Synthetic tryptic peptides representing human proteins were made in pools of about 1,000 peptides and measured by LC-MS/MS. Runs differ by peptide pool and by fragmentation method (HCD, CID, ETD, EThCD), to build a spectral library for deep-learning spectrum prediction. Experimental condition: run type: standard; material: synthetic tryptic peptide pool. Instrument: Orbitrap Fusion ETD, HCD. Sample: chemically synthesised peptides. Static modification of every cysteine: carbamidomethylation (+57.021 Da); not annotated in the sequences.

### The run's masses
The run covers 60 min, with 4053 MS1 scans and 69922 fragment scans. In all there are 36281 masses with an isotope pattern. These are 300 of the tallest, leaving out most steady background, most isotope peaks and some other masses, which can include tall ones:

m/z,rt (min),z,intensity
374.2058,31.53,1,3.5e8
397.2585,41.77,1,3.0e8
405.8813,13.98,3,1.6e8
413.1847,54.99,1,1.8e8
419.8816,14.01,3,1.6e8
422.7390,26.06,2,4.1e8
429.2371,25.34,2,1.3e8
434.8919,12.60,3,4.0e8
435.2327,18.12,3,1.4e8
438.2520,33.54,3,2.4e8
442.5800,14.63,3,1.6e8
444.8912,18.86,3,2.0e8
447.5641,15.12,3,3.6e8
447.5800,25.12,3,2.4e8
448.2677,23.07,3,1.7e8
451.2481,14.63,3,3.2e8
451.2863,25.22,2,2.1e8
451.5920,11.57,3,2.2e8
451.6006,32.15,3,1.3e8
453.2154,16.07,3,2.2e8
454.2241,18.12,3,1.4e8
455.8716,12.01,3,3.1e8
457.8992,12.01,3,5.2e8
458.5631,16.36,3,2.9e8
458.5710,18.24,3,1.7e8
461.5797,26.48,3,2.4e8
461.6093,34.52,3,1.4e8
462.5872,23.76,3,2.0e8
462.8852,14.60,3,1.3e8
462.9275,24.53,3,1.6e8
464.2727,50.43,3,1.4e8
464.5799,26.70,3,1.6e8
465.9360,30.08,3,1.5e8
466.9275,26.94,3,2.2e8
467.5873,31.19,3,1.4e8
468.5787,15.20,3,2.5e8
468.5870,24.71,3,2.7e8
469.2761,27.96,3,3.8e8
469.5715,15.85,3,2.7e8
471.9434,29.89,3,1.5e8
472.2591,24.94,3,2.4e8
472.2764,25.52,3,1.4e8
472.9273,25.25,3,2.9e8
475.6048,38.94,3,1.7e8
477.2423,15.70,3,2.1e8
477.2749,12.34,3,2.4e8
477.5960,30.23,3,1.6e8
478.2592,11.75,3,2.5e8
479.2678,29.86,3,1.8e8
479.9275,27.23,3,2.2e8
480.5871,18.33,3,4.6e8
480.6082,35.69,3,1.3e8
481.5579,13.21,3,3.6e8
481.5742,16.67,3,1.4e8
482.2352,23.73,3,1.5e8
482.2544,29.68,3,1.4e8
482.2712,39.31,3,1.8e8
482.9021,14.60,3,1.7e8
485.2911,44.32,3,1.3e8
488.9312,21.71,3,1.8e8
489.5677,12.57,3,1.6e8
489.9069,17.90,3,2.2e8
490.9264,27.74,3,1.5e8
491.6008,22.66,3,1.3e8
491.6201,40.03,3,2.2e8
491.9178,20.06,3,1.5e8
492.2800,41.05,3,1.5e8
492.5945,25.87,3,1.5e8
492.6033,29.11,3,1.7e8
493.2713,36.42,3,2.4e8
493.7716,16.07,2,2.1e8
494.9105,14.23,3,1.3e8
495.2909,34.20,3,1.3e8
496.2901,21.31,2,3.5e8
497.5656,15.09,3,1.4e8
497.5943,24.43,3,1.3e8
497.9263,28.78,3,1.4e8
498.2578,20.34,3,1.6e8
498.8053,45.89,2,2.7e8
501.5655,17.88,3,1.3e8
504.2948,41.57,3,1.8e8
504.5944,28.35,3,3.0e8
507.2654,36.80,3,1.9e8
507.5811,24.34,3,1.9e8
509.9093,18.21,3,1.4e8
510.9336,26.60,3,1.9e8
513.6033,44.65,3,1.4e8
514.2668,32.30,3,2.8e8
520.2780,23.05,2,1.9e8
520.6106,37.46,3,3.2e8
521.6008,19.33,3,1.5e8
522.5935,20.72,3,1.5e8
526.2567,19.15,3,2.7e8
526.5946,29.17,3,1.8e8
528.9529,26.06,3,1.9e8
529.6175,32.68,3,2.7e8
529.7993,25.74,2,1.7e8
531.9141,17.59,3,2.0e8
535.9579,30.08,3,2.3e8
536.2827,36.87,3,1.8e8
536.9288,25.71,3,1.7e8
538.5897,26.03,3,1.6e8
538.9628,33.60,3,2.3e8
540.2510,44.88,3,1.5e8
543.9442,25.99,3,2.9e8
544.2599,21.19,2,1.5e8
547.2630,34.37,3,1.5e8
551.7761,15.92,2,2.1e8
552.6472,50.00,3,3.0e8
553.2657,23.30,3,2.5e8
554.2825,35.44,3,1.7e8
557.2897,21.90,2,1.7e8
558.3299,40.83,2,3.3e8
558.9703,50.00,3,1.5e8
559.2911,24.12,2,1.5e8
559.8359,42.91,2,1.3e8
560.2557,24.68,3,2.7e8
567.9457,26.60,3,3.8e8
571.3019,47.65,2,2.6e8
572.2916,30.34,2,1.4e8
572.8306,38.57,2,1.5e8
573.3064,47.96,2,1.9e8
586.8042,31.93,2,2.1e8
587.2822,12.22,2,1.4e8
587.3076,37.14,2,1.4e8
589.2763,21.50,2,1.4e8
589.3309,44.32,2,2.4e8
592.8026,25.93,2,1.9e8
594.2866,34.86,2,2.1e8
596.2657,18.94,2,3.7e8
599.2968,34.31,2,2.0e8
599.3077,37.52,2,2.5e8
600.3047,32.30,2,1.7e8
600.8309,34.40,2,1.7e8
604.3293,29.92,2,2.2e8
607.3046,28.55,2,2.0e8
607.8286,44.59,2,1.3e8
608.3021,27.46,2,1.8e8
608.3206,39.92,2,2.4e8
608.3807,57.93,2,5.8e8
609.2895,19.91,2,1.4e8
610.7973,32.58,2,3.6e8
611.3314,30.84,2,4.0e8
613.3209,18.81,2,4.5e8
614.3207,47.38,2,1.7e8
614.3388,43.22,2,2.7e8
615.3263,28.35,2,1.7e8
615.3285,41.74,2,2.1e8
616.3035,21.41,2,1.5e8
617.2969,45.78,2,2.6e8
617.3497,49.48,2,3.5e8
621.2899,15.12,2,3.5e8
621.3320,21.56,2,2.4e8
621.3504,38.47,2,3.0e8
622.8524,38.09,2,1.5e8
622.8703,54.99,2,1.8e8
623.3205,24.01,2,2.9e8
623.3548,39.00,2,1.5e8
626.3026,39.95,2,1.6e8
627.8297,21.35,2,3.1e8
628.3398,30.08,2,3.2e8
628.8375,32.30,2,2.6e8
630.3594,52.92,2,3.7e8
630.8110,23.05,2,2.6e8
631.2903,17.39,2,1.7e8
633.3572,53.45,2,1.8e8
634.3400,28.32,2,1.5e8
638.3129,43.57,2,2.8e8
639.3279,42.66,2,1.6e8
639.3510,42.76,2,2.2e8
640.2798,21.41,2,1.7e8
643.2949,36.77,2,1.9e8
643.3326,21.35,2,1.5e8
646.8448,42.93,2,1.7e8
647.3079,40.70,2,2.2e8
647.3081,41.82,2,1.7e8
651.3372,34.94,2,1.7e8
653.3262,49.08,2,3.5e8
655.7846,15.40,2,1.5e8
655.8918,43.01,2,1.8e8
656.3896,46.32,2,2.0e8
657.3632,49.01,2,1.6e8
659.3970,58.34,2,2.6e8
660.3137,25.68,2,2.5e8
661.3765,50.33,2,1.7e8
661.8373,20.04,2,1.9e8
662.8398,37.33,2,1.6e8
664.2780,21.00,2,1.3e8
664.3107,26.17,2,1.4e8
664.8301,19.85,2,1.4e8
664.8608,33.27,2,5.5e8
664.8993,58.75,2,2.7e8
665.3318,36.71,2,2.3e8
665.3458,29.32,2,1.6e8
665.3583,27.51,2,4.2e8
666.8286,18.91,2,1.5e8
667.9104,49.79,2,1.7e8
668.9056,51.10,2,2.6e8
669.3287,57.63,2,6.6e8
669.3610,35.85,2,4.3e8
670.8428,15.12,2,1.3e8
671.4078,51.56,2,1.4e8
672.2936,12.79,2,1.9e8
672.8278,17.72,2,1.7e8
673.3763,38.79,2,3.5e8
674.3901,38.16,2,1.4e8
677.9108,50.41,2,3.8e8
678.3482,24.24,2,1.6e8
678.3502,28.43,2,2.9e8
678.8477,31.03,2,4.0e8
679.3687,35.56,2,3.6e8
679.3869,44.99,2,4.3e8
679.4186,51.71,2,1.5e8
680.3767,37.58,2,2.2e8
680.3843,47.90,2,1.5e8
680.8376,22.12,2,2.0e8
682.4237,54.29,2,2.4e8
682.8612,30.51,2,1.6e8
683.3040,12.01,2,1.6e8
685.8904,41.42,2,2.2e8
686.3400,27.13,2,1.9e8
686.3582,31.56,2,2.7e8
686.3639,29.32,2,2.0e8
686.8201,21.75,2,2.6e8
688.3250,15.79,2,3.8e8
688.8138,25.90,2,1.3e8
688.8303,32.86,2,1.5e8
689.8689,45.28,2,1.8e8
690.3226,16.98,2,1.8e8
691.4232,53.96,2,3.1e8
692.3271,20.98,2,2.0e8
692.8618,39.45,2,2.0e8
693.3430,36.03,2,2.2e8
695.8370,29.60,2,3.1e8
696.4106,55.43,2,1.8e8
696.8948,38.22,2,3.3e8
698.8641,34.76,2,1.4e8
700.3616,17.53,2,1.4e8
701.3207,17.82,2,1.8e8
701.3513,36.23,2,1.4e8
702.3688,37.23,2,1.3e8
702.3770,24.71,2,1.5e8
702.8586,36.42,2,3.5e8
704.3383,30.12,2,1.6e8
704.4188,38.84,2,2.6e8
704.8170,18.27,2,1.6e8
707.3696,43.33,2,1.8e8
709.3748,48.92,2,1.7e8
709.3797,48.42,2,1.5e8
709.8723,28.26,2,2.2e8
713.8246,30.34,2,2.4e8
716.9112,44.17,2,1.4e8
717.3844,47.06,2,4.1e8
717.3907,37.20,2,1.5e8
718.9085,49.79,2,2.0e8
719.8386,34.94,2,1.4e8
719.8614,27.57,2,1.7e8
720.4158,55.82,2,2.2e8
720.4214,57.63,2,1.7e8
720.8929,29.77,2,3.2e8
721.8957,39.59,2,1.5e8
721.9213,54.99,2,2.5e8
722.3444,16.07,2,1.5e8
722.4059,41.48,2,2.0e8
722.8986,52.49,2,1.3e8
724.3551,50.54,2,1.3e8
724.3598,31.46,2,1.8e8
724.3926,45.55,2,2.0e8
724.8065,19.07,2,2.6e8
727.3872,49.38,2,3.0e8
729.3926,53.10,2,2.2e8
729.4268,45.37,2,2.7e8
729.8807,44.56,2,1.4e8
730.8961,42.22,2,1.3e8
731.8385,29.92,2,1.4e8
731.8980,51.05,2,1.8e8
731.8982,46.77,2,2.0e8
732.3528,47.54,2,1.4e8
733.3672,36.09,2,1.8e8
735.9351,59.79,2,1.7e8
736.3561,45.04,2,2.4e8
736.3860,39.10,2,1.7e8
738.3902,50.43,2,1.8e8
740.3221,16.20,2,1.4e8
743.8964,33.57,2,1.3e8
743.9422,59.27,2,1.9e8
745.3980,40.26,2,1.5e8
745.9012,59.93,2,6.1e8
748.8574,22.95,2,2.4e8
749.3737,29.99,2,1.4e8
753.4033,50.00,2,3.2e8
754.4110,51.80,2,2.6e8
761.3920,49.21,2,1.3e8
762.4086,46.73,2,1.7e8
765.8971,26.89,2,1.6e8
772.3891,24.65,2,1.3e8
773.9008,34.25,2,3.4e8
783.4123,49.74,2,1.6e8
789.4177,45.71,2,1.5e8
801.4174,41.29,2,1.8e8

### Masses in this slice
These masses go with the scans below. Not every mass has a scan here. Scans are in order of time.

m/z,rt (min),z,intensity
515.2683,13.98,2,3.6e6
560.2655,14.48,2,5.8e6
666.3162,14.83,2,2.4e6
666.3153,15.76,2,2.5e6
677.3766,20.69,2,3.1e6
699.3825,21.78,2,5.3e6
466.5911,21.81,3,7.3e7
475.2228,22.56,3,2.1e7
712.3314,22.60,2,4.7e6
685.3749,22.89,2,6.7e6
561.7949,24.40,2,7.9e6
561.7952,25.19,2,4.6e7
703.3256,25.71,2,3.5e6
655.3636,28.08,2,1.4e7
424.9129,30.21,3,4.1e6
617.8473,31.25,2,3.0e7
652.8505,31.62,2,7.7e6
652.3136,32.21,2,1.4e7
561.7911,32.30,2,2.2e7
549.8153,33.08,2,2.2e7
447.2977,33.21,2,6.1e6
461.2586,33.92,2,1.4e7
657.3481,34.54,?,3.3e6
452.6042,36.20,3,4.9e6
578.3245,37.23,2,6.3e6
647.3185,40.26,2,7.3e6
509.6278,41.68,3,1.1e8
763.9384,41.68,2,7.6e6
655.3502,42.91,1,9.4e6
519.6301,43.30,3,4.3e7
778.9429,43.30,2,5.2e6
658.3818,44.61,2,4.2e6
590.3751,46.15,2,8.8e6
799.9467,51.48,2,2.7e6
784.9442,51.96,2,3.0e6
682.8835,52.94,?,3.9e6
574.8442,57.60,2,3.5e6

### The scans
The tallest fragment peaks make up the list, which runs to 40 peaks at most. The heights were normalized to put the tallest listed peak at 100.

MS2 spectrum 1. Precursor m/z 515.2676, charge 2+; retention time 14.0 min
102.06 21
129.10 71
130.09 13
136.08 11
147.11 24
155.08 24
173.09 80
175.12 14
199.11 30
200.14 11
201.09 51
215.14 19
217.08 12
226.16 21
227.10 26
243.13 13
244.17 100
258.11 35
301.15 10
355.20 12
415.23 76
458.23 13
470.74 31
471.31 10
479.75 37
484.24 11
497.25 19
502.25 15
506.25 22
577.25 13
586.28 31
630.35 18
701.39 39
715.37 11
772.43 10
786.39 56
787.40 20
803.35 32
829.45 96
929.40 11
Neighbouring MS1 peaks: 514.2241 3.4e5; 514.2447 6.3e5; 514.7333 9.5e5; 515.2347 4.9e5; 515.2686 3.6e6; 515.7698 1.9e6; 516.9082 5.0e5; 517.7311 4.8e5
Peak identities: 244.17 is y2; 829.45 is y8; 173.09 is a2; 415.23 is y8^2; 129.10 is y1-H2O; 201.09 is b2; 701.39 is y6; 479.75 is y9^2; 258.11 is b3; 470.74 is y9-H2O^2; 199.11 is int(EP-CO); 227.10 is int(EP); 147.11 is y1; 226.16 is y2-H2O; 102.06 is immonium E; 630.35 is y5; 502.25 is y4; 458.23 is int(AKEE); 130.09 is y1-NH3; 355.20 is y3-H2O; 200.14 is int(AK); 484.24 is y4-H2O; 772.43 is y7
First choice: AEGAAKEEPK
Probability correct: 99%

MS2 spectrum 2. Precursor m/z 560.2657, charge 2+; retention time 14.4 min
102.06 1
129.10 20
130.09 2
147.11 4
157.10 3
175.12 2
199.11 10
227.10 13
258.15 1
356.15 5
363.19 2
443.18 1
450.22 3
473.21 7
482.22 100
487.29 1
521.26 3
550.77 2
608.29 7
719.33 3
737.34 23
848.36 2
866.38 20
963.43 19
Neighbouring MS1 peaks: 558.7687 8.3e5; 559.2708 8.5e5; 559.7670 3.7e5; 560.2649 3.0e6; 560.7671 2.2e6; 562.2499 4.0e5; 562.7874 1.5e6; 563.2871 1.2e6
Peak identities: 482.22 is y9^2; 737.34 is y7; 129.10 is a2; 866.38 is y8; 963.43 is y9; 227.10 is int(PE); 199.11 is int(PE-CO); 608.29 is y6; 473.21 is y9-H2O^2; 356.15 is int(PEE); 147.11 is y1; 521.26 is y5; 450.22 is y4; 157.10 is b2; 719.33 is y7-H2O; 130.09 is y1-NH3; 363.19 is y3; 102.06 is immonium E; 443.18 is int(PEES); 258.15 is y2-H2O
First choice: GVPEESASSEK
Probability correct: 99%

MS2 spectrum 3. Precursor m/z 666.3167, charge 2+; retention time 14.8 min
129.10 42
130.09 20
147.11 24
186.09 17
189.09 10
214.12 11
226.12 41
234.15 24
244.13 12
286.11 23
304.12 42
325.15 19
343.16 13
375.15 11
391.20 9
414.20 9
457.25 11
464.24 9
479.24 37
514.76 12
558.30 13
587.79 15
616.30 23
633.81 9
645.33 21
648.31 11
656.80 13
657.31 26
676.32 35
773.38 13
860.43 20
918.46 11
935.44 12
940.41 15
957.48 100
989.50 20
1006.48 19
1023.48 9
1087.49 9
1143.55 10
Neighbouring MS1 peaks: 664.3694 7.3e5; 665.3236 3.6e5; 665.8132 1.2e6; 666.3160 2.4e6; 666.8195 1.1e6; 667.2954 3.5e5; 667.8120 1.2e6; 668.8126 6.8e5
Peak identities: 957.48 is y9; 304.12 is b3; 129.10 is y1-H2O; 479.24 is y9^2; 657.31 is prec-H2O^2; 147.11 is y1; 286.11 is b3-H2O; 645.33 is y6; 860.43 is y8; 130.09 is y1-NH3; 558.30 is y5; 514.76 is y10^2; 457.25 is y4; 375.15 is b4; 1143.55 is y11; 189.09 is b2
First choice: STDAPSQSTGD[Dehydrated]RK
Probability correct: 80%
Other contenders: STDAPSQST[Dehydrated]GDRK 5%
The peaks do not settle the modification site.

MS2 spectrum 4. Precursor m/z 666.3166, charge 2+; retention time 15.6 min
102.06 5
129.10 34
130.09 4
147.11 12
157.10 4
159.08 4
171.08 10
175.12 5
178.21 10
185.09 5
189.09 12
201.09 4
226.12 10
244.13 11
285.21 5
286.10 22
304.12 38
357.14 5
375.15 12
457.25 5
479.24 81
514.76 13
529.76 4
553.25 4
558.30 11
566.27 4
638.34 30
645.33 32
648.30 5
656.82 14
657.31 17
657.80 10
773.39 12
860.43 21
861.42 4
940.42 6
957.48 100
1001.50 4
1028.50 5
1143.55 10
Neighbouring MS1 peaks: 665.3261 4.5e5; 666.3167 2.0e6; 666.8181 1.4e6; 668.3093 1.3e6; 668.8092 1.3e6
Peak identities: 957.48 is y9; 479.24 is y9^2; 304.12 is b3; 129.10 is y1-H2O; 645.33 is y6; 286.10 is b3-H2O; 860.43 is y8; 657.31 is prec-H2O^2; 514.76 is y10^2; 375.15 is b4; 773.39 is y7; 189.09 is b2; 147.11 is y1; 558.30 is y5; 657.80 is prec-NH3^2; 171.08 is b2-H2O; 1143.55 is y11; 457.25 is y4; 1028.50 is y10; 357.14 is b4-H2O; 285.21 is y2-H2O; 185.09 is int(PS); 130.09 is y1-NH3; 159.08 is int(TG); 157.10 is int(PS-CO)
First choice: STDAPSQSTGD[Dehydrated]RK
Probability correct: 75%

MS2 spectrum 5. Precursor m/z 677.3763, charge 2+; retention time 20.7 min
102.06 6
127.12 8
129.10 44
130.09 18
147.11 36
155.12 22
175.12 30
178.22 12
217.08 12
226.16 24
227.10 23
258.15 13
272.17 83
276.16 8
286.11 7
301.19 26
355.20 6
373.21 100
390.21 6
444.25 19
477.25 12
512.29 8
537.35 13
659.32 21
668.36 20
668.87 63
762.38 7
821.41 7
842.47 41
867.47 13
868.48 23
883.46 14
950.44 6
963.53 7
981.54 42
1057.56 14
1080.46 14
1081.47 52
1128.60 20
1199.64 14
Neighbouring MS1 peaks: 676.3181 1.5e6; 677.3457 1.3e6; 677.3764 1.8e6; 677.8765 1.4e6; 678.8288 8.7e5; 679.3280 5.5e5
Peak identities: 373.21 is y3; 668.87 is prec-NH3^2; 129.10 is y1-H2O; 981.54 is b10; 842.47 is y8; 147.11 is y1; 226.16 is b2; 227.10 is int(PE); 155.12 is b1; 1128.60 is y11; 444.25 is y4; 130.09 is y1-NH3; 1199.64 is y12; 1057.56 is y10; 258.15 is y2-H2O; 477.25 is y9-NH3^2; 512.29 is b5; 127.12 is a1; 276.16 is y2; 963.53 is b10-H2O; 355.20 is y3-H2O; 390.21 is b8-H2O^2; 102.06 is immonium E
First choice: [Delta:H(2)C(2)]-KAASQPTSLAPEK
Probability correct: 90%

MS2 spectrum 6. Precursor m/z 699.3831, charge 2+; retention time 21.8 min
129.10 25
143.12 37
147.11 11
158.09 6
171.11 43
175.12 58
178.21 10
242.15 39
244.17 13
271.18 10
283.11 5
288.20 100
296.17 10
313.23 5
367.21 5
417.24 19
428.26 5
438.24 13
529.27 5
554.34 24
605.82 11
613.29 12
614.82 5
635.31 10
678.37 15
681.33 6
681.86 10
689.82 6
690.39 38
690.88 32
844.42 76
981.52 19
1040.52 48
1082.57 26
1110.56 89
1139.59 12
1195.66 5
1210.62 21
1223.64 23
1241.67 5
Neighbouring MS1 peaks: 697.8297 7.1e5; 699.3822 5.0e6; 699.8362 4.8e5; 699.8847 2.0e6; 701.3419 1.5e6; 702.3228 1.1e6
Peak identities: 288.20 is y2; 1110.56 is b11; 844.42 is y7; 175.12 is y1; 1040.52 is y9-NH3; 171.11 is b2; 242.15 is b3; 143.12 is a2; 1082.57 is a11; 554.34 is b6; 1223.64 is b12; 1210.62 is y11-NH3; 981.52 is b10; 417.24 is y3; 1139.59 is y10-NH3; 605.82 is y11-NH3^2; 271.18 is y2-NH3; 158.09 is y1-NH3; 529.27 is y9^2; 1195.66 is a12
First choice: AVAVGRPSNEELR
Probability correct: 99%

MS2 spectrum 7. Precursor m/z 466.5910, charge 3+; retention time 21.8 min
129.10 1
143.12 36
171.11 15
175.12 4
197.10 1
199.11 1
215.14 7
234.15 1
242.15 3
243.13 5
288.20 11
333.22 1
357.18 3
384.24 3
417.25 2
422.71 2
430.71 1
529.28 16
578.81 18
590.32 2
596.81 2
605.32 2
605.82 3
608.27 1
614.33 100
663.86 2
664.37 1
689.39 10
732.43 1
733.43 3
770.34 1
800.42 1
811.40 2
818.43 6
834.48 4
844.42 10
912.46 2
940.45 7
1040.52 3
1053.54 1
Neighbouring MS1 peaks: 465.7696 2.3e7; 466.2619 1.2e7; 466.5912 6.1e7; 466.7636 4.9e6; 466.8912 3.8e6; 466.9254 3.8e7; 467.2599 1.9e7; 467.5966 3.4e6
The same neutral mass as scan 6, in a different charge state and at about the same time. Recurring here: scan 6's b2, b3, y1, y2, y3, y7 and y9^2.
Peak identities: 614.33 is y11^2; 143.12 is a2; 578.81 is y10^2; 529.28 is y9^2; 171.11 is b2; 288.20 is y2; 844.42 is y7; 215.14 is int(EL-CO); 243.13 is int(EL); 175.12 is y1; 242.15 is b3; 384.24 is int(AVGR); 1040.52 is y9-NH3; 605.82 is y11-NH3^2; 605.32 is y11-H2O^2; 422.71 is y7^2; 417.25 is y3
First choice: AVAVGRPSNEELR
Probability correct: 99%

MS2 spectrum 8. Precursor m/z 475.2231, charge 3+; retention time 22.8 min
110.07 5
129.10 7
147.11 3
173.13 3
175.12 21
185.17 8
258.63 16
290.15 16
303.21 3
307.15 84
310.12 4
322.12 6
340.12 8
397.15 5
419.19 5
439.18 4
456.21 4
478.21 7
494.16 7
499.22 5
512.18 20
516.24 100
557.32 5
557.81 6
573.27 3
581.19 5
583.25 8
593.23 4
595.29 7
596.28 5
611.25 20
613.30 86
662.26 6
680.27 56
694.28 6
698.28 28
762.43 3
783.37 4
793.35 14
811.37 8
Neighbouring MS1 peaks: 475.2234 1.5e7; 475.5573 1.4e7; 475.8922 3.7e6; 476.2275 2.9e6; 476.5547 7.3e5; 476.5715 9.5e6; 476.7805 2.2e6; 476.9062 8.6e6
Peak identities: 516.24 is y4; 613.30 is y5; 307.15 is y5^2; 680.27 is b7-H2O; 698.28 is b7; 175.12 is y1; 611.25 is b6; 512.18 is b5; 290.15 is y2; 258.63 is y4^2; 793.35 is b8-H2O; 340.12 is b3; 583.25 is a6; 811.37 is b8; 595.29 is y5-H2O; 494.16 is b5-H2O; 322.12 is b3-H2O; 110.07 is immonium H; 397.15 is b4; 499.22 is y4-NH3; 419.19 is y3; 596.28 is y5-NH3; 439.18 is int(PPED); 783.37 is a8; 593.23 is b6-H2O; 310.12 is int(DHG)
First choice: SDHGDVSLPPEDR
Probability correct: 99%

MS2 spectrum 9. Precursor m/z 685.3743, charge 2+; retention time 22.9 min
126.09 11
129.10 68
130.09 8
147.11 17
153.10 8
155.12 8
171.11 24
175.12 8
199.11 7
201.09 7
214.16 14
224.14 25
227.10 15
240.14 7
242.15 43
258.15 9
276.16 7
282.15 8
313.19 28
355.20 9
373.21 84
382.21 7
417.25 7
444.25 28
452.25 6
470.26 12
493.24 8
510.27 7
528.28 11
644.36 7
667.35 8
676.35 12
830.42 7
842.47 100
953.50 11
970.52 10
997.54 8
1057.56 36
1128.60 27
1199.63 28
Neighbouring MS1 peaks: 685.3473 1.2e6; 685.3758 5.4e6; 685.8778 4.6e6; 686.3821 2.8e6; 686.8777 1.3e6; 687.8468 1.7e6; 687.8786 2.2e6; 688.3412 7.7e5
Compared with scan 5, this peptide measures about 16.00 Da heavier. Shared peaks include that scan's y1, y2, y3, y4, y8, y10, y11 and y12. Moved by the same mass: that scan's b1 to 171.11, b2 to 242.15, b5 to 528.28, b10 to 997.54.
Peak identities: 842.47 is y8; 373.21 is y3; 129.10 is y1-H2O; 242.15 is b2; 1057.56 is y10; 1199.63 is y12; 313.19 is b3; 444.25 is y4; 1128.60 is y11; 224.14 is b2-H2O; 171.11 is b1; 147.11 is y1; 227.10 is int(PE); 214.16 is a2; 470.26 is int(PTSLA); 953.50 is y9-NH3; 528.28 is b5; 970.52 is y9; 258.15 is y2-H2O; 355.20 is y3-H2O; 997.54 is b10; 130.09 is y1-NH3; 510.27 is b5-H2O; 644.36 is y6; 382.21 is b4-H2O; 276.16 is y2; 199.11 is int(PT)
First choice: [Acetyl]-KAASQPTSLAPEK
Probability correct: 90%

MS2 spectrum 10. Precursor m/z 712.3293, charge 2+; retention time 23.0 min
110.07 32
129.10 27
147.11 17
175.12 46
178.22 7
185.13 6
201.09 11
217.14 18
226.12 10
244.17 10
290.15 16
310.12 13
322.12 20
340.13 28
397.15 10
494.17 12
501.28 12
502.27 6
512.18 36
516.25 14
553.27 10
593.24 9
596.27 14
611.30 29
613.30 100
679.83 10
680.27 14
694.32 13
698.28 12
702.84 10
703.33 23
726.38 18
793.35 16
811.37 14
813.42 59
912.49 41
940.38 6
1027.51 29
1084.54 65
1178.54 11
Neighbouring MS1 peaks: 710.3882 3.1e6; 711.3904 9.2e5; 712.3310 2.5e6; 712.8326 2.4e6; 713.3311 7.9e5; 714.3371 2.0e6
Same neutral mass as scan 8, in a different charge state and at about the same time. Shared peaks include that scan's b4, b5, b7, b8, y1, y2, y4 and y5.
Peak identities: 613.30 is y5; 1084.54 is y10; 813.42 is y7; 175.12 is y1; 912.49 is y8; 512.18 is b5; 110.07 is immonium H; 611.30 is y11^2; 1027.51 is y9; 340.13 is b3; 703.33 is prec-H2O^2; 322.12 is b3-H2O; 726.38 is y6; 793.35 is b8-H2O; 290.15 is y2; 596.27 is y5-NH3; 811.37 is b8; 516.25 is y4; 680.27 is b7-H2O; 310.12 is int(DHG); 698.28 is b7; 494.17 is b5-H2O; 397.15 is b4; 593.24 is b6-H2O
First choice: SDHGDVSLPPEDR
Probability correct: 99%

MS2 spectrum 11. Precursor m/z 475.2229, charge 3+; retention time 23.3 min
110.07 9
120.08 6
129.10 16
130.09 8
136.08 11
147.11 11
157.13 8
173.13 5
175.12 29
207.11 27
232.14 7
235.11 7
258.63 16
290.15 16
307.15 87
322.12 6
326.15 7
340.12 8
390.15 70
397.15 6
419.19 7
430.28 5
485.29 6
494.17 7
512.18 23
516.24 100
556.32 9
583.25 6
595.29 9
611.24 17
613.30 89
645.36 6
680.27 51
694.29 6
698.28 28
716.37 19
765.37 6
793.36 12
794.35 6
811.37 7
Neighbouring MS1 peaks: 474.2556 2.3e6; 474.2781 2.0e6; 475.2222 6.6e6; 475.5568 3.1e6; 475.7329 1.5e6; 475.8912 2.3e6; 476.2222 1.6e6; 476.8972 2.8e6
Same precursor as scan 8. The peaks in common include that scan's b8, y1, y2, y3, y4, y4^2, y5 and y5^2.
Peak identities: 516.24 is y4; 613.30 is y5; 307.15 is y5^2; 680.27 is b7-H2O; 175.12 is y1; 698.28 is b7; 512.18 is b5; 611.24 is b6; 290.15 is y2; 258.63 is y4^2; 793.36 is b8-H2O; 595.29 is y5-H2O; 110.07 is immonium H; 811.37 is b8; 419.19 is y3; 494.17 is b5-H2O; 322.12 is b3-H2O; 397.15 is b4; 794.35 is b8-H2O M+1; 583.25 is a6
First choice: SDHGDVSLPPEDR
Probability correct: 99%

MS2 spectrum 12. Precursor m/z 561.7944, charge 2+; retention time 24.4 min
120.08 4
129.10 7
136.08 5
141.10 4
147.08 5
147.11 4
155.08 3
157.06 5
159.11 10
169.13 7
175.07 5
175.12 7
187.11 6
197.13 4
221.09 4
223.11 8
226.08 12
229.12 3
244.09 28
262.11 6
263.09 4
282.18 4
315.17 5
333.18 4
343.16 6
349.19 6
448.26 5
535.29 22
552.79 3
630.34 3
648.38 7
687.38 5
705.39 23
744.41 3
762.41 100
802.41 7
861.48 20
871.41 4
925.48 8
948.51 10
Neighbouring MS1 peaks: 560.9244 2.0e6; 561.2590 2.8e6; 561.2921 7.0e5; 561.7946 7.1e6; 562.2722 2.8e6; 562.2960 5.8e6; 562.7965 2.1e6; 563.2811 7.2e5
Peak identities: 762.41 is y8; 244.09 is b3-H2O; 705.39 is y7; 535.29 is y5; 861.48 is y9; 159.11 is int(SV-CO); 948.51 is y10; 648.38 is y6; 175.12 is y1; 187.11 is int(SV); 343.16 is b4-H2O; 349.19 is y3; 262.11 is b3; 147.08 is a2; 175.07 is b2; 157.06 is b2-H2O; 315.17 is int(GGLS); 687.38 is y7-H2O; 552.79 is prec-H2O^2; 744.41 is y8-H2O
First choice: SSSVGGLSVSSR
Probability correct: 99%

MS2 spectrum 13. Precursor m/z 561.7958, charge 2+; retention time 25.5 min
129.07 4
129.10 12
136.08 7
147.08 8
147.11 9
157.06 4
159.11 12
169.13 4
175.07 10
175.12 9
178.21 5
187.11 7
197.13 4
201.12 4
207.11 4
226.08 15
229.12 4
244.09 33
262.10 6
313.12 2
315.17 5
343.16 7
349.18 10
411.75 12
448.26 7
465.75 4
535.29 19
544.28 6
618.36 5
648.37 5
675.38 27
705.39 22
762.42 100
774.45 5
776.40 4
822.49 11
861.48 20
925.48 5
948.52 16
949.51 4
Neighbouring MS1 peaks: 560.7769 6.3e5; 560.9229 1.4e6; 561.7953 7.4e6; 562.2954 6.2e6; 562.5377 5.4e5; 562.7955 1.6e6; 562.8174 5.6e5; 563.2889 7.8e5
Same precursor as scan 12. The peaks in common include scan 12's y1, y3, y5, y6, y7, y8, y9 and y10.
Peak identities: 762.42 is y8; 244.09 is b3-H2O; 705.39 is y7; 861.48 is y9; 535.29 is y5; 948.52 is y10; 159.11 is int(SV-CO); 175.07 is b2; 349.18 is y3; 175.12 is y1; 147.08 is a2; 448.26 is y4; 187.11 is int(SV); 343.16 is b4-H2O; 262.10 is b3; 648.37 is y6; 315.17 is int(GGLS); 157.06 is b2-H2O; 201.12 is int(LS); 949.51 is y10 M+1; 465.75 is y10-H2O^2
First choice: SSSVGGLSVSSR
Probability correct: 99%

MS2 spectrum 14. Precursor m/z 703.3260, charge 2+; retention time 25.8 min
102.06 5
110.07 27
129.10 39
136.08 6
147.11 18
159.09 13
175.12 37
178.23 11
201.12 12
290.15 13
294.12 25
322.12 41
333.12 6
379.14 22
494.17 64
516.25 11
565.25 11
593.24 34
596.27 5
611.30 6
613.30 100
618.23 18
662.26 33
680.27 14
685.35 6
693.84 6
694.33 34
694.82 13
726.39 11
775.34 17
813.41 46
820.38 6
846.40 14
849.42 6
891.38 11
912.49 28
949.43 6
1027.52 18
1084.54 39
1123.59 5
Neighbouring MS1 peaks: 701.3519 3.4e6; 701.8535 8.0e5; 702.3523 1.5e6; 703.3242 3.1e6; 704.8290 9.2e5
Against scan 10, the neutral mass is about 18.01 Da lighter. Shared peaks include that scan's y4, y5, y6, y7, y8, y9, y10 and y11^2. Moved by the same mass: that scan's b3 to 322.12, b4 to 379.14, b5 to 494.17, b7 to 680.27.
Peak identities: 613.30 is y5; 494.17 is b5; 813.41 is y7; 322.12 is b3; 1084.54 is y10; 175.12 is y1; 593.24 is b6; 662.26 is b7-H2O; 912.49 is y8; 110.07 is immonium H; 294.12 is a3; 379.14 is b4; 1027.52 is y9; 775.34 is b8-H2O; 680.27 is b7; 290.15 is y2; 201.12 is int(SL); 726.39 is y6; 565.25 is a6; 516.25 is y4; 611.30 is y11^2; 102.06 is immonium E; 596.27 is y5-NH3
First choice: SD[Dehydrated]HGDVSLPPEDR
Probability correct: 55%
Other contenders: S[Dehydrated]DHGDVSLPPEDR 35%
The peaks do not settle the modification site.

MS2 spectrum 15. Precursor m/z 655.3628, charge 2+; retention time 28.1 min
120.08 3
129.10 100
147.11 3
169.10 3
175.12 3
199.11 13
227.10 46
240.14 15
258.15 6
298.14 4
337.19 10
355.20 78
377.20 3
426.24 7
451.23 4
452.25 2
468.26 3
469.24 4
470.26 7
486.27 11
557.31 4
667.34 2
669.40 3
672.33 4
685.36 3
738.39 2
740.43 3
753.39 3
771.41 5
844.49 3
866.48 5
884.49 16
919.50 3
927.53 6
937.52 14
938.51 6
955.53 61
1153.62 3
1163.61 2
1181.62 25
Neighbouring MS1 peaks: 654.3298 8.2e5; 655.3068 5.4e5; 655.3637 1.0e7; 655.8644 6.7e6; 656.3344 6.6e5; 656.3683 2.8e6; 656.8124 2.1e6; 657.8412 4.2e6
Peak identities: 129.10 is y1-H2O; 355.20 is y3; 955.53 is b10; 1181.62 is y12; 884.49 is b9; 240.14 is y2-H2O; 937.52 is b10-H2O; 199.11 is int(PT); 486.27 is b5; 337.19 is y3-H2O; 470.26 is int(PTSLA); 426.24 is y4; 927.53 is a10; 938.51 is b10-NH3; 258.15 is y2; 771.41 is b8; 866.48 is b9-H2O; 469.24 is b5-NH3; 377.20 is b8-H2O^2; 169.10 is int(AP); 147.11 is y1; 468.26 is b5-H2O; 753.39 is b8-H2O; 667.34 is b7-NH3; 1163.61 is b12
First choice: KAASQPTSLAPE[Dehydrated]K
Probability correct: 90%

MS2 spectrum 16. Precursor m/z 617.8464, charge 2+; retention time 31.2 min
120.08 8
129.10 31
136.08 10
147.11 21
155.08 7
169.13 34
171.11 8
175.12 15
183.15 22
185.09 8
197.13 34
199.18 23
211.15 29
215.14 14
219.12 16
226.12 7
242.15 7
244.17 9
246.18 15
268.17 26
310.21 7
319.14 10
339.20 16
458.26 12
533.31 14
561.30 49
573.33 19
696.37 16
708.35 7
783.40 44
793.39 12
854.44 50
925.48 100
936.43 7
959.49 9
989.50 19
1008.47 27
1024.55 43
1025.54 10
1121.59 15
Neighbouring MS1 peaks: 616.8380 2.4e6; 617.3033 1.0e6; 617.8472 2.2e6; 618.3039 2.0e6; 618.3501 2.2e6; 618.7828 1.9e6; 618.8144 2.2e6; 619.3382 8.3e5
Peak identities: 925.48 is y9; 854.44 is y8; 561.30 is y11^2; 783.40 is y7; 1024.55 is y10; 169.13 is int(PV-CO); 197.13 is int(PV); 211.15 is b2; 268.17 is int(PVA); 183.15 is a2; 339.20 is int(PVAA); 696.37 is y6; 175.12 is y1; 1121.59 is y11; 533.31 is y5; 136.08 is immonium Y; 1025.54 is y10 M+1; 171.11 is int(VA); 310.21 is b3; 242.15 is int(VAA)
First choice: LPVAASYSAVTR
Probability correct: 99%

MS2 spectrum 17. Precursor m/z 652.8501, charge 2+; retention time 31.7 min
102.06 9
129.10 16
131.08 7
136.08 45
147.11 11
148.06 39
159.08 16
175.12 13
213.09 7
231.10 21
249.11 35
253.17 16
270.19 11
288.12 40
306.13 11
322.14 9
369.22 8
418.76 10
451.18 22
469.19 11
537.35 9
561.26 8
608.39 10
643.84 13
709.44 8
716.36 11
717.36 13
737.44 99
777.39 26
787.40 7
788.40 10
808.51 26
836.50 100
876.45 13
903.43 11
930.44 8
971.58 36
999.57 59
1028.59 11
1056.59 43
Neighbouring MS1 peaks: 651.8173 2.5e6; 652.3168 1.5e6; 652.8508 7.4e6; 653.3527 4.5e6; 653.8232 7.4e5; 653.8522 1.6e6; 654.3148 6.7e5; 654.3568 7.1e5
Peak identities: 836.50 is b8; 737.44 is b7; 999.57 is b9; 136.08 is immonium Y; 1056.59 is b10; 288.12 is y3-H2O; 148.06 is y1; 971.58 is a9; 249.11 is y2; 808.51 is a8; 451.18 is y4-H2O; 231.10 is y2-H2O; 159.08 is int(GT); 253.17 is b2-NH3; 643.84 is prec-H2O^2; 270.19 is b2; 469.19 is y4; 306.13 is y3; 1028.59 is a10; 418.76 is b8^2; 608.39 is b6; 102.06 is immonium E; 322.14 is int(YGT); 537.35 is b5; 709.44 is a7; 369.22 is b7^2; 131.08 is int(GT-CO)
First choice: LRPVAAEVYGTE
Probability correct: 99%

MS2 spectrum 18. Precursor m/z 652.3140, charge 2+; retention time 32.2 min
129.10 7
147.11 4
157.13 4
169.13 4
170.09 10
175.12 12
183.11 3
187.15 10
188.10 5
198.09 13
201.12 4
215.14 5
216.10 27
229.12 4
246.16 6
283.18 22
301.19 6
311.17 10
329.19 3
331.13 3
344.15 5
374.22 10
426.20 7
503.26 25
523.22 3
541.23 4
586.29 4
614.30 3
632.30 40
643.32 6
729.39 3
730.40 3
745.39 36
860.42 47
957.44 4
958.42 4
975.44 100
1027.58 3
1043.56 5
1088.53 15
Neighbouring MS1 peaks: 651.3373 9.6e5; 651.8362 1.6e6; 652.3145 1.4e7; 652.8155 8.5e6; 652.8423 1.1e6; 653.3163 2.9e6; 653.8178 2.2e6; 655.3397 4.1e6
Peak identities: 975.44 is y8; 860.42 is y7; 632.30 is y5; 745.39 is y6; 216.10 is b3; 503.26 is y4; 1088.53 is y9; 198.09 is b3-H2O; 175.12 is y1; 374.22 is y3; 187.15 is int(TL-CO); 311.17 is b4-H2O; 426.20 is b5-H2O; 246.16 is y2; 301.19 is a4; 188.10 is a3; 344.15 is int(LDD); 215.14 is int(TL); 201.12 is int(LD-CO); 957.44 is y8-H2O; 541.23 is b6-H2O; 958.42 is y8-NH3; 586.29 is y10-H2O^2; 229.12 is int(LD); 614.30 is y5-H2O; 329.19 is b4
First choice: GGTLDDLEEQAR
Probability correct: 99%

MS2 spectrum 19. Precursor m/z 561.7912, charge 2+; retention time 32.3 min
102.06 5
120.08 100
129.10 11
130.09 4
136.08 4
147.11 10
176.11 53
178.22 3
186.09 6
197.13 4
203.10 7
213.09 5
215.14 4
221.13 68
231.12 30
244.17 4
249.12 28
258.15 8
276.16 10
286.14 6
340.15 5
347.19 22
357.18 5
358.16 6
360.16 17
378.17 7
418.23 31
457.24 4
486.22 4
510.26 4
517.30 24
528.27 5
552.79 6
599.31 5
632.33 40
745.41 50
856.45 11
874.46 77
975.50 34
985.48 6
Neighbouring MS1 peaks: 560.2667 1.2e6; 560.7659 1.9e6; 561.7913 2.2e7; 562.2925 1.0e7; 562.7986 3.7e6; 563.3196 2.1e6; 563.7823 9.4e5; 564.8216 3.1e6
Peak identities: 120.08 is immonium F; 874.46 is y8; 221.13 is a2; 745.41 is y7; 632.33 is y6; 975.50 is y9; 418.23 is y4; 231.12 is b2-H2O; 249.12 is b2; 517.30 is y5; 347.19 is y3; 360.16 is b3-H2O; 129.10 is y1-H2O; 856.45 is y8-H2O; 147.11 is y1; 276.16 is y2; 258.15 is y2-H2O; 378.17 is b3; 552.79 is prec-H2O^2; 358.16 is int(ELD); 286.14 is int(DVA); 357.18 is int(DVAA); 102.06 is immonium E; 340.15 is int(ELD-H2O); 130.09 is y1-NH3; 457.24 is int(ELDV)
First choice: FTELDVAAEK
Probability correct: 99%

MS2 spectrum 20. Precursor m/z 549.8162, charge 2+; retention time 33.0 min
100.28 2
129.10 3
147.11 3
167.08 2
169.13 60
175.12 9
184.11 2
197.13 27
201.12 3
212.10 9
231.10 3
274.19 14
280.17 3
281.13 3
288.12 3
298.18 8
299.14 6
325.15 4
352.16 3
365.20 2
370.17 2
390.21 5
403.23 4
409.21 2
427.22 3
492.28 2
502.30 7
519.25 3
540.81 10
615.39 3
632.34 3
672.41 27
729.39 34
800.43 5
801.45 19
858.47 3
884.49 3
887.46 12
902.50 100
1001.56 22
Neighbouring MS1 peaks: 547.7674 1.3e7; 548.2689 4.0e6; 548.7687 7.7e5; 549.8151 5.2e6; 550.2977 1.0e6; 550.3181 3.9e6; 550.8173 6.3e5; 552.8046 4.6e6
Peak identities: 902.50 is y8; 169.13 is a2; 672.41 is y6; 197.13 is b2; 801.45 is y7; 274.19 is y2; 540.81 is prec-H2O^2; 175.12 is y1; 298.18 is b3; 502.30 is y4; 403.23 is y3; 615.39 is y5; 201.12 is int(VT); 884.49 is y8-H2O; 288.12 is int(TEG); 427.22 is b4; 280.17 is b3-H2O; 231.10 is int(TE); 409.21 is b4-H2O; 492.28 is y9-H2O^2
First choice: PVTEGLVEVR
Probability correct: 99%

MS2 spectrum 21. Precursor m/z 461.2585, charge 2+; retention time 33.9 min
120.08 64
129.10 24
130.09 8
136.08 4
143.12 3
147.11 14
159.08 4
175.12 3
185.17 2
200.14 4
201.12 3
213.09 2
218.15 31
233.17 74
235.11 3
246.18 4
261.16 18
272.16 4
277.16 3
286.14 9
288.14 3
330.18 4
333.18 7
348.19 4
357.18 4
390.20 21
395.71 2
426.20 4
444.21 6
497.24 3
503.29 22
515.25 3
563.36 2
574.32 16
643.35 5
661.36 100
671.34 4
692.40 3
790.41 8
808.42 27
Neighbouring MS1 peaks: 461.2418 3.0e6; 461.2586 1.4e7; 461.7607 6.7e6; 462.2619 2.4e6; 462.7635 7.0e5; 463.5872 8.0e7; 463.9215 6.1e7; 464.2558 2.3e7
Peak identities: 661.36 is y7; 233.17 is a2; 120.08 is immonium F; 218.15 is y2; 808.42 is y8; 129.10 is y1-H2O; 503.29 is y5; 390.20 is y4; 261.16 is b2; 574.32 is y6; 147.11 is y1; 286.14 is int(LGD); 790.41 is y8-H2O; 130.09 is y1-NH3; 333.18 is y3; 643.35 is y7-H2O; 357.18 is int(ALGD); 272.16 is int(SAL); 330.18 is b3-H2O; 348.19 is b3; 159.08 is int(SA); 200.14 is y2-H2O; 235.11 is int(FS); 201.12 is y2-NH3; 395.71 is y8-H2O^2
First choice: LFSALGDAK
Probability correct: 99%

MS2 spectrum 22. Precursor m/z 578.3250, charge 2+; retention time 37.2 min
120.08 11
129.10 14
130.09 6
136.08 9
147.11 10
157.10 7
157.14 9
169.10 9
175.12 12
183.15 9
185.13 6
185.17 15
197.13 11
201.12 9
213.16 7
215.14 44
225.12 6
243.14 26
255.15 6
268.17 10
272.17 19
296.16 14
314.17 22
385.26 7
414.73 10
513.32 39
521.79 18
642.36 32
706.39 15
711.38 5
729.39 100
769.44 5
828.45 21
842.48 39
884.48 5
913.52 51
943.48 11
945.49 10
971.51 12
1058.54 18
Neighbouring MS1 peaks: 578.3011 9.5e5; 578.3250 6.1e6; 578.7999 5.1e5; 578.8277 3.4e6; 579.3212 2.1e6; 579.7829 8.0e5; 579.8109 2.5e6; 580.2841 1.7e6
Peak identities: 729.39 is y7; 913.52 is y9; 215.14 is a2; 513.32 is y5; 842.48 is y8; 642.36 is y6; 243.14 is b2; 314.17 is b3; 272.17 is y2; 296.16 is b3-H2O; 175.12 is y1; 201.12 is int(LS); 157.14 is int(LA-CO); 385.26 is y3; 225.12 is b2-H2O; 255.15 is y2-NH3; 185.13 is int(LA); 711.38 is y7-H2O; 884.48 is b9
First choice: ELALSEGALPR
Probability correct: 99%

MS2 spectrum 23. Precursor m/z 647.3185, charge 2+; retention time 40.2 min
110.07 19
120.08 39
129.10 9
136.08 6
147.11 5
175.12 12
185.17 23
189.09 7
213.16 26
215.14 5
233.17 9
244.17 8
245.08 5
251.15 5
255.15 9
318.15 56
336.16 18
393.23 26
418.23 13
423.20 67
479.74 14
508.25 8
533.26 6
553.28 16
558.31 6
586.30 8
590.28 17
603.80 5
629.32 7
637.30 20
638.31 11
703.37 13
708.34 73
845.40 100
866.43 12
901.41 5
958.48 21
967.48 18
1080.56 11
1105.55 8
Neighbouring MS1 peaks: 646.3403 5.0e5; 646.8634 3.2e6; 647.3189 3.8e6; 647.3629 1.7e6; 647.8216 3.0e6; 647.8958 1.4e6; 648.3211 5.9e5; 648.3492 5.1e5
Peak identities: 845.40 is y7; 708.34 is y6; 423.20 is y7^2; 318.15 is b3-H2O; 120.08 is immonium F; 393.23 is y3; 958.48 is y8; 637.30 is y5; 110.07 is immonium H; 336.16 is b3; 553.28 is y9^2; 479.74 is y8^2; 175.12 is y1; 638.31 is prec-H2O^2; 586.30 is b5; 508.25 is y4; 1105.55 is y9; 189.09 is b2; 558.31 is a5; 245.08 is int(ED); 251.15 is int(IH); 603.80 is y10^2; 901.41 is b8
First choice: STFIHAEDFAR
Probability correct: 99%

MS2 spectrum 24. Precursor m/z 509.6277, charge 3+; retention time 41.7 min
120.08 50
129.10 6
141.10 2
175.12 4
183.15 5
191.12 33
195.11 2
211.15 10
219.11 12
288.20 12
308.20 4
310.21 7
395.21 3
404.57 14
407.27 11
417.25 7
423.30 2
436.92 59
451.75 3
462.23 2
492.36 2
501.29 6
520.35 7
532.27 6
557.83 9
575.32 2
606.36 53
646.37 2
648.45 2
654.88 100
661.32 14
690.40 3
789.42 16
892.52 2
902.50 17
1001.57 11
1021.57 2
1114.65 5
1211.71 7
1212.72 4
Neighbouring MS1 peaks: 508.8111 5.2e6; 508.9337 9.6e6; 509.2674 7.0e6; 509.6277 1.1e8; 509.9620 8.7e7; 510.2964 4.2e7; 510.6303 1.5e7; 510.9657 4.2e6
Peak identities: 654.88 is y11^2; 436.92 is y11^3; 606.36 is y10^2; 120.08 is immonium F; 191.12 is a2; 902.50 is y7; 789.42 is y6; 661.32 is y5; 404.57 is y10^3; 288.20 is y2; 219.11 is b2; 407.27 is int(PPLV); 1001.57 is y8; 211.15 is int(PL); 557.83 is y9^2; 310.21 is int(PLV); 417.25 is y3; 520.35 is int(PPLVI); 1211.71 is y10; 501.29 is y8^2; 532.27 is y4; 183.15 is int(PL-CO); 1114.65 is y9; 308.20 is int(PPL); 175.12 is y1; 1212.72 is y10 M+1; 690.40 is y12^2; 395.21 is y6^2; 451.75 is y7^2; 646.37 is y11-NH3^2; 648.45 is int(PPLVIK); 423.30 is int(PLVI); 195.11 is int(PP)
First choice: FAPPLVIKEDELR
Probability correct: 99%

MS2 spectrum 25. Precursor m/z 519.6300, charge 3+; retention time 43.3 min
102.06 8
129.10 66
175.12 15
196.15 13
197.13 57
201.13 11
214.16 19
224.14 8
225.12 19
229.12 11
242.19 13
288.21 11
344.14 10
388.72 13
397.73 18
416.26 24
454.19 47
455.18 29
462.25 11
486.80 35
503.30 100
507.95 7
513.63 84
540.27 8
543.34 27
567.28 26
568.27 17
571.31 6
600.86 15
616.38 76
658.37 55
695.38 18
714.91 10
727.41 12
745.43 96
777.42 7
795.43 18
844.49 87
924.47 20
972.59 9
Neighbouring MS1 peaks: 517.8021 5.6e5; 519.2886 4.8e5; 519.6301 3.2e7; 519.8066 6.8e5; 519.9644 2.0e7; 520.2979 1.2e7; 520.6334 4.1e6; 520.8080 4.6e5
Peak identities: 503.30 is y4; 745.43 is y6; 844.49 is y7; 513.63 is prec-H2O^3; 616.38 is y5; 658.37 is y11^2; 454.19 is b4-H2O; 486.80 is y8^2; 455.18 is b4-NH3; 543.34 is y9^2; 567.28 is b5-H2O; 416.26 is y3; 924.47 is b8-NH3; 214.16 is a2; 225.12 is b2-NH3; 397.73 is b7-H2O^2; 795.43 is b7-NH3; 695.38 is b6-H2O; 568.27 is b5-NH3; 175.12 is y1; 600.86 is y10^2; 242.19 is int(LK); 727.41 is y6-H2O; 229.12 is int(LD); 201.13 is int(LS); 462.25 is b8-H2O^2; 288.21 is y2; 714.91 is y12^2; 344.14 is int(LDD); 972.59 is y8; 102.06 is immonium E; 224.14 is b2-H2O; 571.31 is b10^2
First choice: QLDDLKVELSQLR
Probability correct: 99%

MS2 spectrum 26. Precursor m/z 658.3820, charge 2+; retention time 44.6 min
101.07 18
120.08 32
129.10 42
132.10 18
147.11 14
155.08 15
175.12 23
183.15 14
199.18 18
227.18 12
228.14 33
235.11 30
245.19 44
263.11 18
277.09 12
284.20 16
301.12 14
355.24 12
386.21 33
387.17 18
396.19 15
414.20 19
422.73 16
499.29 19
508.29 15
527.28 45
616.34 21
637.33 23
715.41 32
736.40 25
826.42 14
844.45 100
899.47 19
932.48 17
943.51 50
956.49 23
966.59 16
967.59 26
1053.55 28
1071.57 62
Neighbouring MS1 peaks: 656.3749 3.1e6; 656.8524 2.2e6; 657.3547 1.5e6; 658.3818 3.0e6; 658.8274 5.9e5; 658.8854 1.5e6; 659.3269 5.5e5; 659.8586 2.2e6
Peak identities: 844.45 is b8; 1071.57 is b10; 943.51 is b9; 527.28 is b10-H2O^2; 245.19 is y2; 228.14 is int(VQ); 715.41 is b7; 1053.55 is b10-H2O; 616.34 is b6; 899.47 is y8-NH3; 132.10 is y1; 101.07 is immonium Q; 422.73 is b8^2; 826.42 is b8-H2O; 227.18 is y2-H2O; 355.24 is y3-H2O
First choice: KLSASEVEVQLI
Probability correct: 99%

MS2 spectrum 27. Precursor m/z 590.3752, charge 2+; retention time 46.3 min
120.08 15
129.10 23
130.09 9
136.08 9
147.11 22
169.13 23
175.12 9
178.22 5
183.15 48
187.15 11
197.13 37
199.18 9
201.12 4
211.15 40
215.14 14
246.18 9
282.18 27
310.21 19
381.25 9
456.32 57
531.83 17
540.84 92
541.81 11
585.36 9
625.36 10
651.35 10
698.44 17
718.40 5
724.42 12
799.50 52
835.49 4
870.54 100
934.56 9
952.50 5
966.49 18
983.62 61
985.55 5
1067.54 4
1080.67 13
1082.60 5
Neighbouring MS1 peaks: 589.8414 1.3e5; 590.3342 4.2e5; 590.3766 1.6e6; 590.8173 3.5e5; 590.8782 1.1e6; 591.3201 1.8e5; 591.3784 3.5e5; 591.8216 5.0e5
Peak identities: 870.54 is y8; 540.84 is y10^2; 983.62 is y9; 456.32 is y4; 799.50 is y7; 183.15 is int(PL-CO); 211.15 is int(PL); 197.13 is b2; 282.18 is int(PLA); 169.13 is a2; 129.10 is y1-H2O; 147.11 is y1; 310.21 is b3; 698.44 is y6; 531.83 is y10-H2O^2; 215.14 is int(TL); 1080.67 is y10; 724.42 is b7; 187.15 is int(TL-CO); 625.36 is int(PLATLE); 381.25 is b4; 130.09 is y1-NH3; 246.18 is y2; 585.36 is y5
First choice: VPLATLEPLVK
Probability correct: 99%

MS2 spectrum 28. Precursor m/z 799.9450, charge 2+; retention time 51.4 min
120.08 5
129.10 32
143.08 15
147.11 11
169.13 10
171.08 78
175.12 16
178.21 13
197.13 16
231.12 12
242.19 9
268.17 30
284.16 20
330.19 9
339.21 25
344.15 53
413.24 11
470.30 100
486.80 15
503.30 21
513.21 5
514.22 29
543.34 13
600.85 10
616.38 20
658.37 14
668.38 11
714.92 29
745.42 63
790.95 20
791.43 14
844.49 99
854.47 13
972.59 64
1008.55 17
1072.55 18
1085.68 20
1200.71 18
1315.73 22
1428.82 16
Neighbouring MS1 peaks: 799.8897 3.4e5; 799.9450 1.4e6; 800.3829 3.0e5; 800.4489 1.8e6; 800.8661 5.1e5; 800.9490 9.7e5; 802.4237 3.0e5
Relative to scan 25, this peptide measures about 42.01 Da heavier. Recurring here: scan 25's y6, y7, y8, y8^2, y9^2, y10^2, y11^2 and y12^2.
Peak identities: 470.30 is int(LKVE); 844.49 is y7; 171.08 is b1; 972.59 is y8; 745.42 is y6; 344.15 is int(LDD); 714.92 is y12^2; 514.22 is b4; 1315.73 is y11; 503.30 is y4; 616.38 is y5; 1085.68 is y9; 284.16 is b2; 790.95 is prec-H2O^2; 1200.71 is y10; 175.12 is y1; 1428.82 is y12; 143.08 is a1; 486.80 is y8^2; 658.37 is y11^2; 791.43 is prec-NH3^2; 543.34 is y9^2; 854.47 is b7; 600.85 is y10^2; 242.19 is int(LK)
First choice: [Acetyl]-QLDDLKVELSQLR
Probability correct: 90%

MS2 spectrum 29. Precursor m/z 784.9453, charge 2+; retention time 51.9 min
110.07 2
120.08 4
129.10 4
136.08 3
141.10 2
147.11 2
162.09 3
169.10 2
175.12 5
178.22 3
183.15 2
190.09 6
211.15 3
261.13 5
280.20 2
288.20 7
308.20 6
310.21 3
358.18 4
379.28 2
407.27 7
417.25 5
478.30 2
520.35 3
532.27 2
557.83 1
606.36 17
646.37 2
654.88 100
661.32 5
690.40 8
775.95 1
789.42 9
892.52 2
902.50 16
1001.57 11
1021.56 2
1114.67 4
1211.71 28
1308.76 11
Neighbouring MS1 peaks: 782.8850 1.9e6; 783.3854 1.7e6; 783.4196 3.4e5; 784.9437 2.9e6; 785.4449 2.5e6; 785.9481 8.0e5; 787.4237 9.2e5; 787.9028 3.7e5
Relative to scan 24, the neutral mass is about 42.01 Da heavier. Recurring here: that scan's y7, y8, y9, y9^2, y10, y10^2, y11^2 and y12^2. Shifted by that mass: that scan's b2 to 261.13.
Peak identities: 654.88 is y11^2; 1211.71 is y10; 606.36 is y10^2; 902.50 is y7; 1001.57 is y8; 1308.76 is y11; 789.42 is y6; 690.40 is y12^2; 288.20 is y2; 407.27 is int(PPLV); 308.20 is int(PPL); 190.09 is b1; 417.25 is y3; 175.12 is y1; 261.13 is b2; 661.32 is y5; 1114.67 is y9; 120.08 is immonium F; 358.18 is b3; 211.15 is int(PL); 310.21 is int(PLV); 162.09 is a1; 520.35 is int(PPLVI); 141.10 is int(AP-CO); 532.27 is y4; 646.37 is y11-NH3^2; 183.15 is int(PL-CO); 169.10 is int(AP); 775.95 is prec-H2O^2; 557.83 is y9^2
First choice: [Acetyl]-FAPPLVIKEDELR
Probability correct: 90%

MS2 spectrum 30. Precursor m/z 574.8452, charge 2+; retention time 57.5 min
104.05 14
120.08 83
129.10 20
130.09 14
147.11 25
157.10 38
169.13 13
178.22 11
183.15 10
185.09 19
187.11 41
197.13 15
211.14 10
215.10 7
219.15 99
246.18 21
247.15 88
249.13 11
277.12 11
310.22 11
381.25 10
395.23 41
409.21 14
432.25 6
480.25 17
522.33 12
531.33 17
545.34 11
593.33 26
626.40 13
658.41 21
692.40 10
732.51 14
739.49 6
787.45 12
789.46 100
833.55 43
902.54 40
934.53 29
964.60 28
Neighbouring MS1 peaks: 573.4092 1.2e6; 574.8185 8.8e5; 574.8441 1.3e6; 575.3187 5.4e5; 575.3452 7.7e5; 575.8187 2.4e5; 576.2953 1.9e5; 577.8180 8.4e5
Peak identities: 120.08 is immonium F; 833.55 is y7; 157.10 is a2; 964.60 is y8; 147.11 is y1; 246.18 is y2; 129.10 is y1-H2O; 185.09 is b2; 531.33 is y9^2; 130.09 is y1-NH3; 732.51 is y6; 104.05 is immonium M; 522.33 is y9-H2O^2
First choice: SPMTFLLLVK
Probability correct: 99%

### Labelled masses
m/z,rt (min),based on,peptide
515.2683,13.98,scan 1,AEGAAKEEPK
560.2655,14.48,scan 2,GVPEESASSEK
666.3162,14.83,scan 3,STDAPSQSTGD[Dehydrated]RK (site uncertain)
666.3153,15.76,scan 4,STDAPSQSTGD[Dehydrated]RK (uncertain)
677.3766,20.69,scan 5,[Delta:H(2)C(2)]-KAASQPTSLAPEK
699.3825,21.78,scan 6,AVAVGRPSNEELR
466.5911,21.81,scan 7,AVAVGRPSNEELR
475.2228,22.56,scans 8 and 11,SDHGDVSLPPEDR
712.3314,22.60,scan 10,SDHGDVSLPPEDR
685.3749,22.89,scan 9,[Acetyl]-KAASQPTSLAPEK
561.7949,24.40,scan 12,SSSVGGLSVSSR
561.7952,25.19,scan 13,SSSVGGLSVSSR
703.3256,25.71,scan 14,SD[Dehydrated]HGDVSLPPEDR (site uncertain)
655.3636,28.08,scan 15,KAASQPTSLAPE[Dehydrated]K
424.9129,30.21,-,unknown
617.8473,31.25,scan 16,LPVAASYSAVTR
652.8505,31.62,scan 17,LRPVAAEVYGTE
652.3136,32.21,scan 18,GGTLDDLEEQAR
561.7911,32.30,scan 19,FTELDVAAEK
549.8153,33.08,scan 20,PVTEGLVEVR
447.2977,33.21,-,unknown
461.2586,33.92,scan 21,LFSALGDAK
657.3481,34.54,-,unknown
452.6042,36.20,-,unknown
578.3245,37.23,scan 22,ELALSEGALPR
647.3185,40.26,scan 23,STFIHAEDFAR
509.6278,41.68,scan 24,FAPPLVIKEDELR
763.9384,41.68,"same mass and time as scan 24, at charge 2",FAPPLVIKEDELR
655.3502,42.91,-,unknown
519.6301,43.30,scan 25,QLDDLKVELSQLR
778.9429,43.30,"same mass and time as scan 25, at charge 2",QLDDLKVELSQLR
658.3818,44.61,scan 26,KLSASEVEVQLI
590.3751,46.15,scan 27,VPLATLEPLVK
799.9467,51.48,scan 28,[Acetyl]-QLDDLKVELSQLR
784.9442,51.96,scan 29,[Acetyl]-FAPPLVIKEDELR
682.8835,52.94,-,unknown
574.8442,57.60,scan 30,SPMTFLLLVK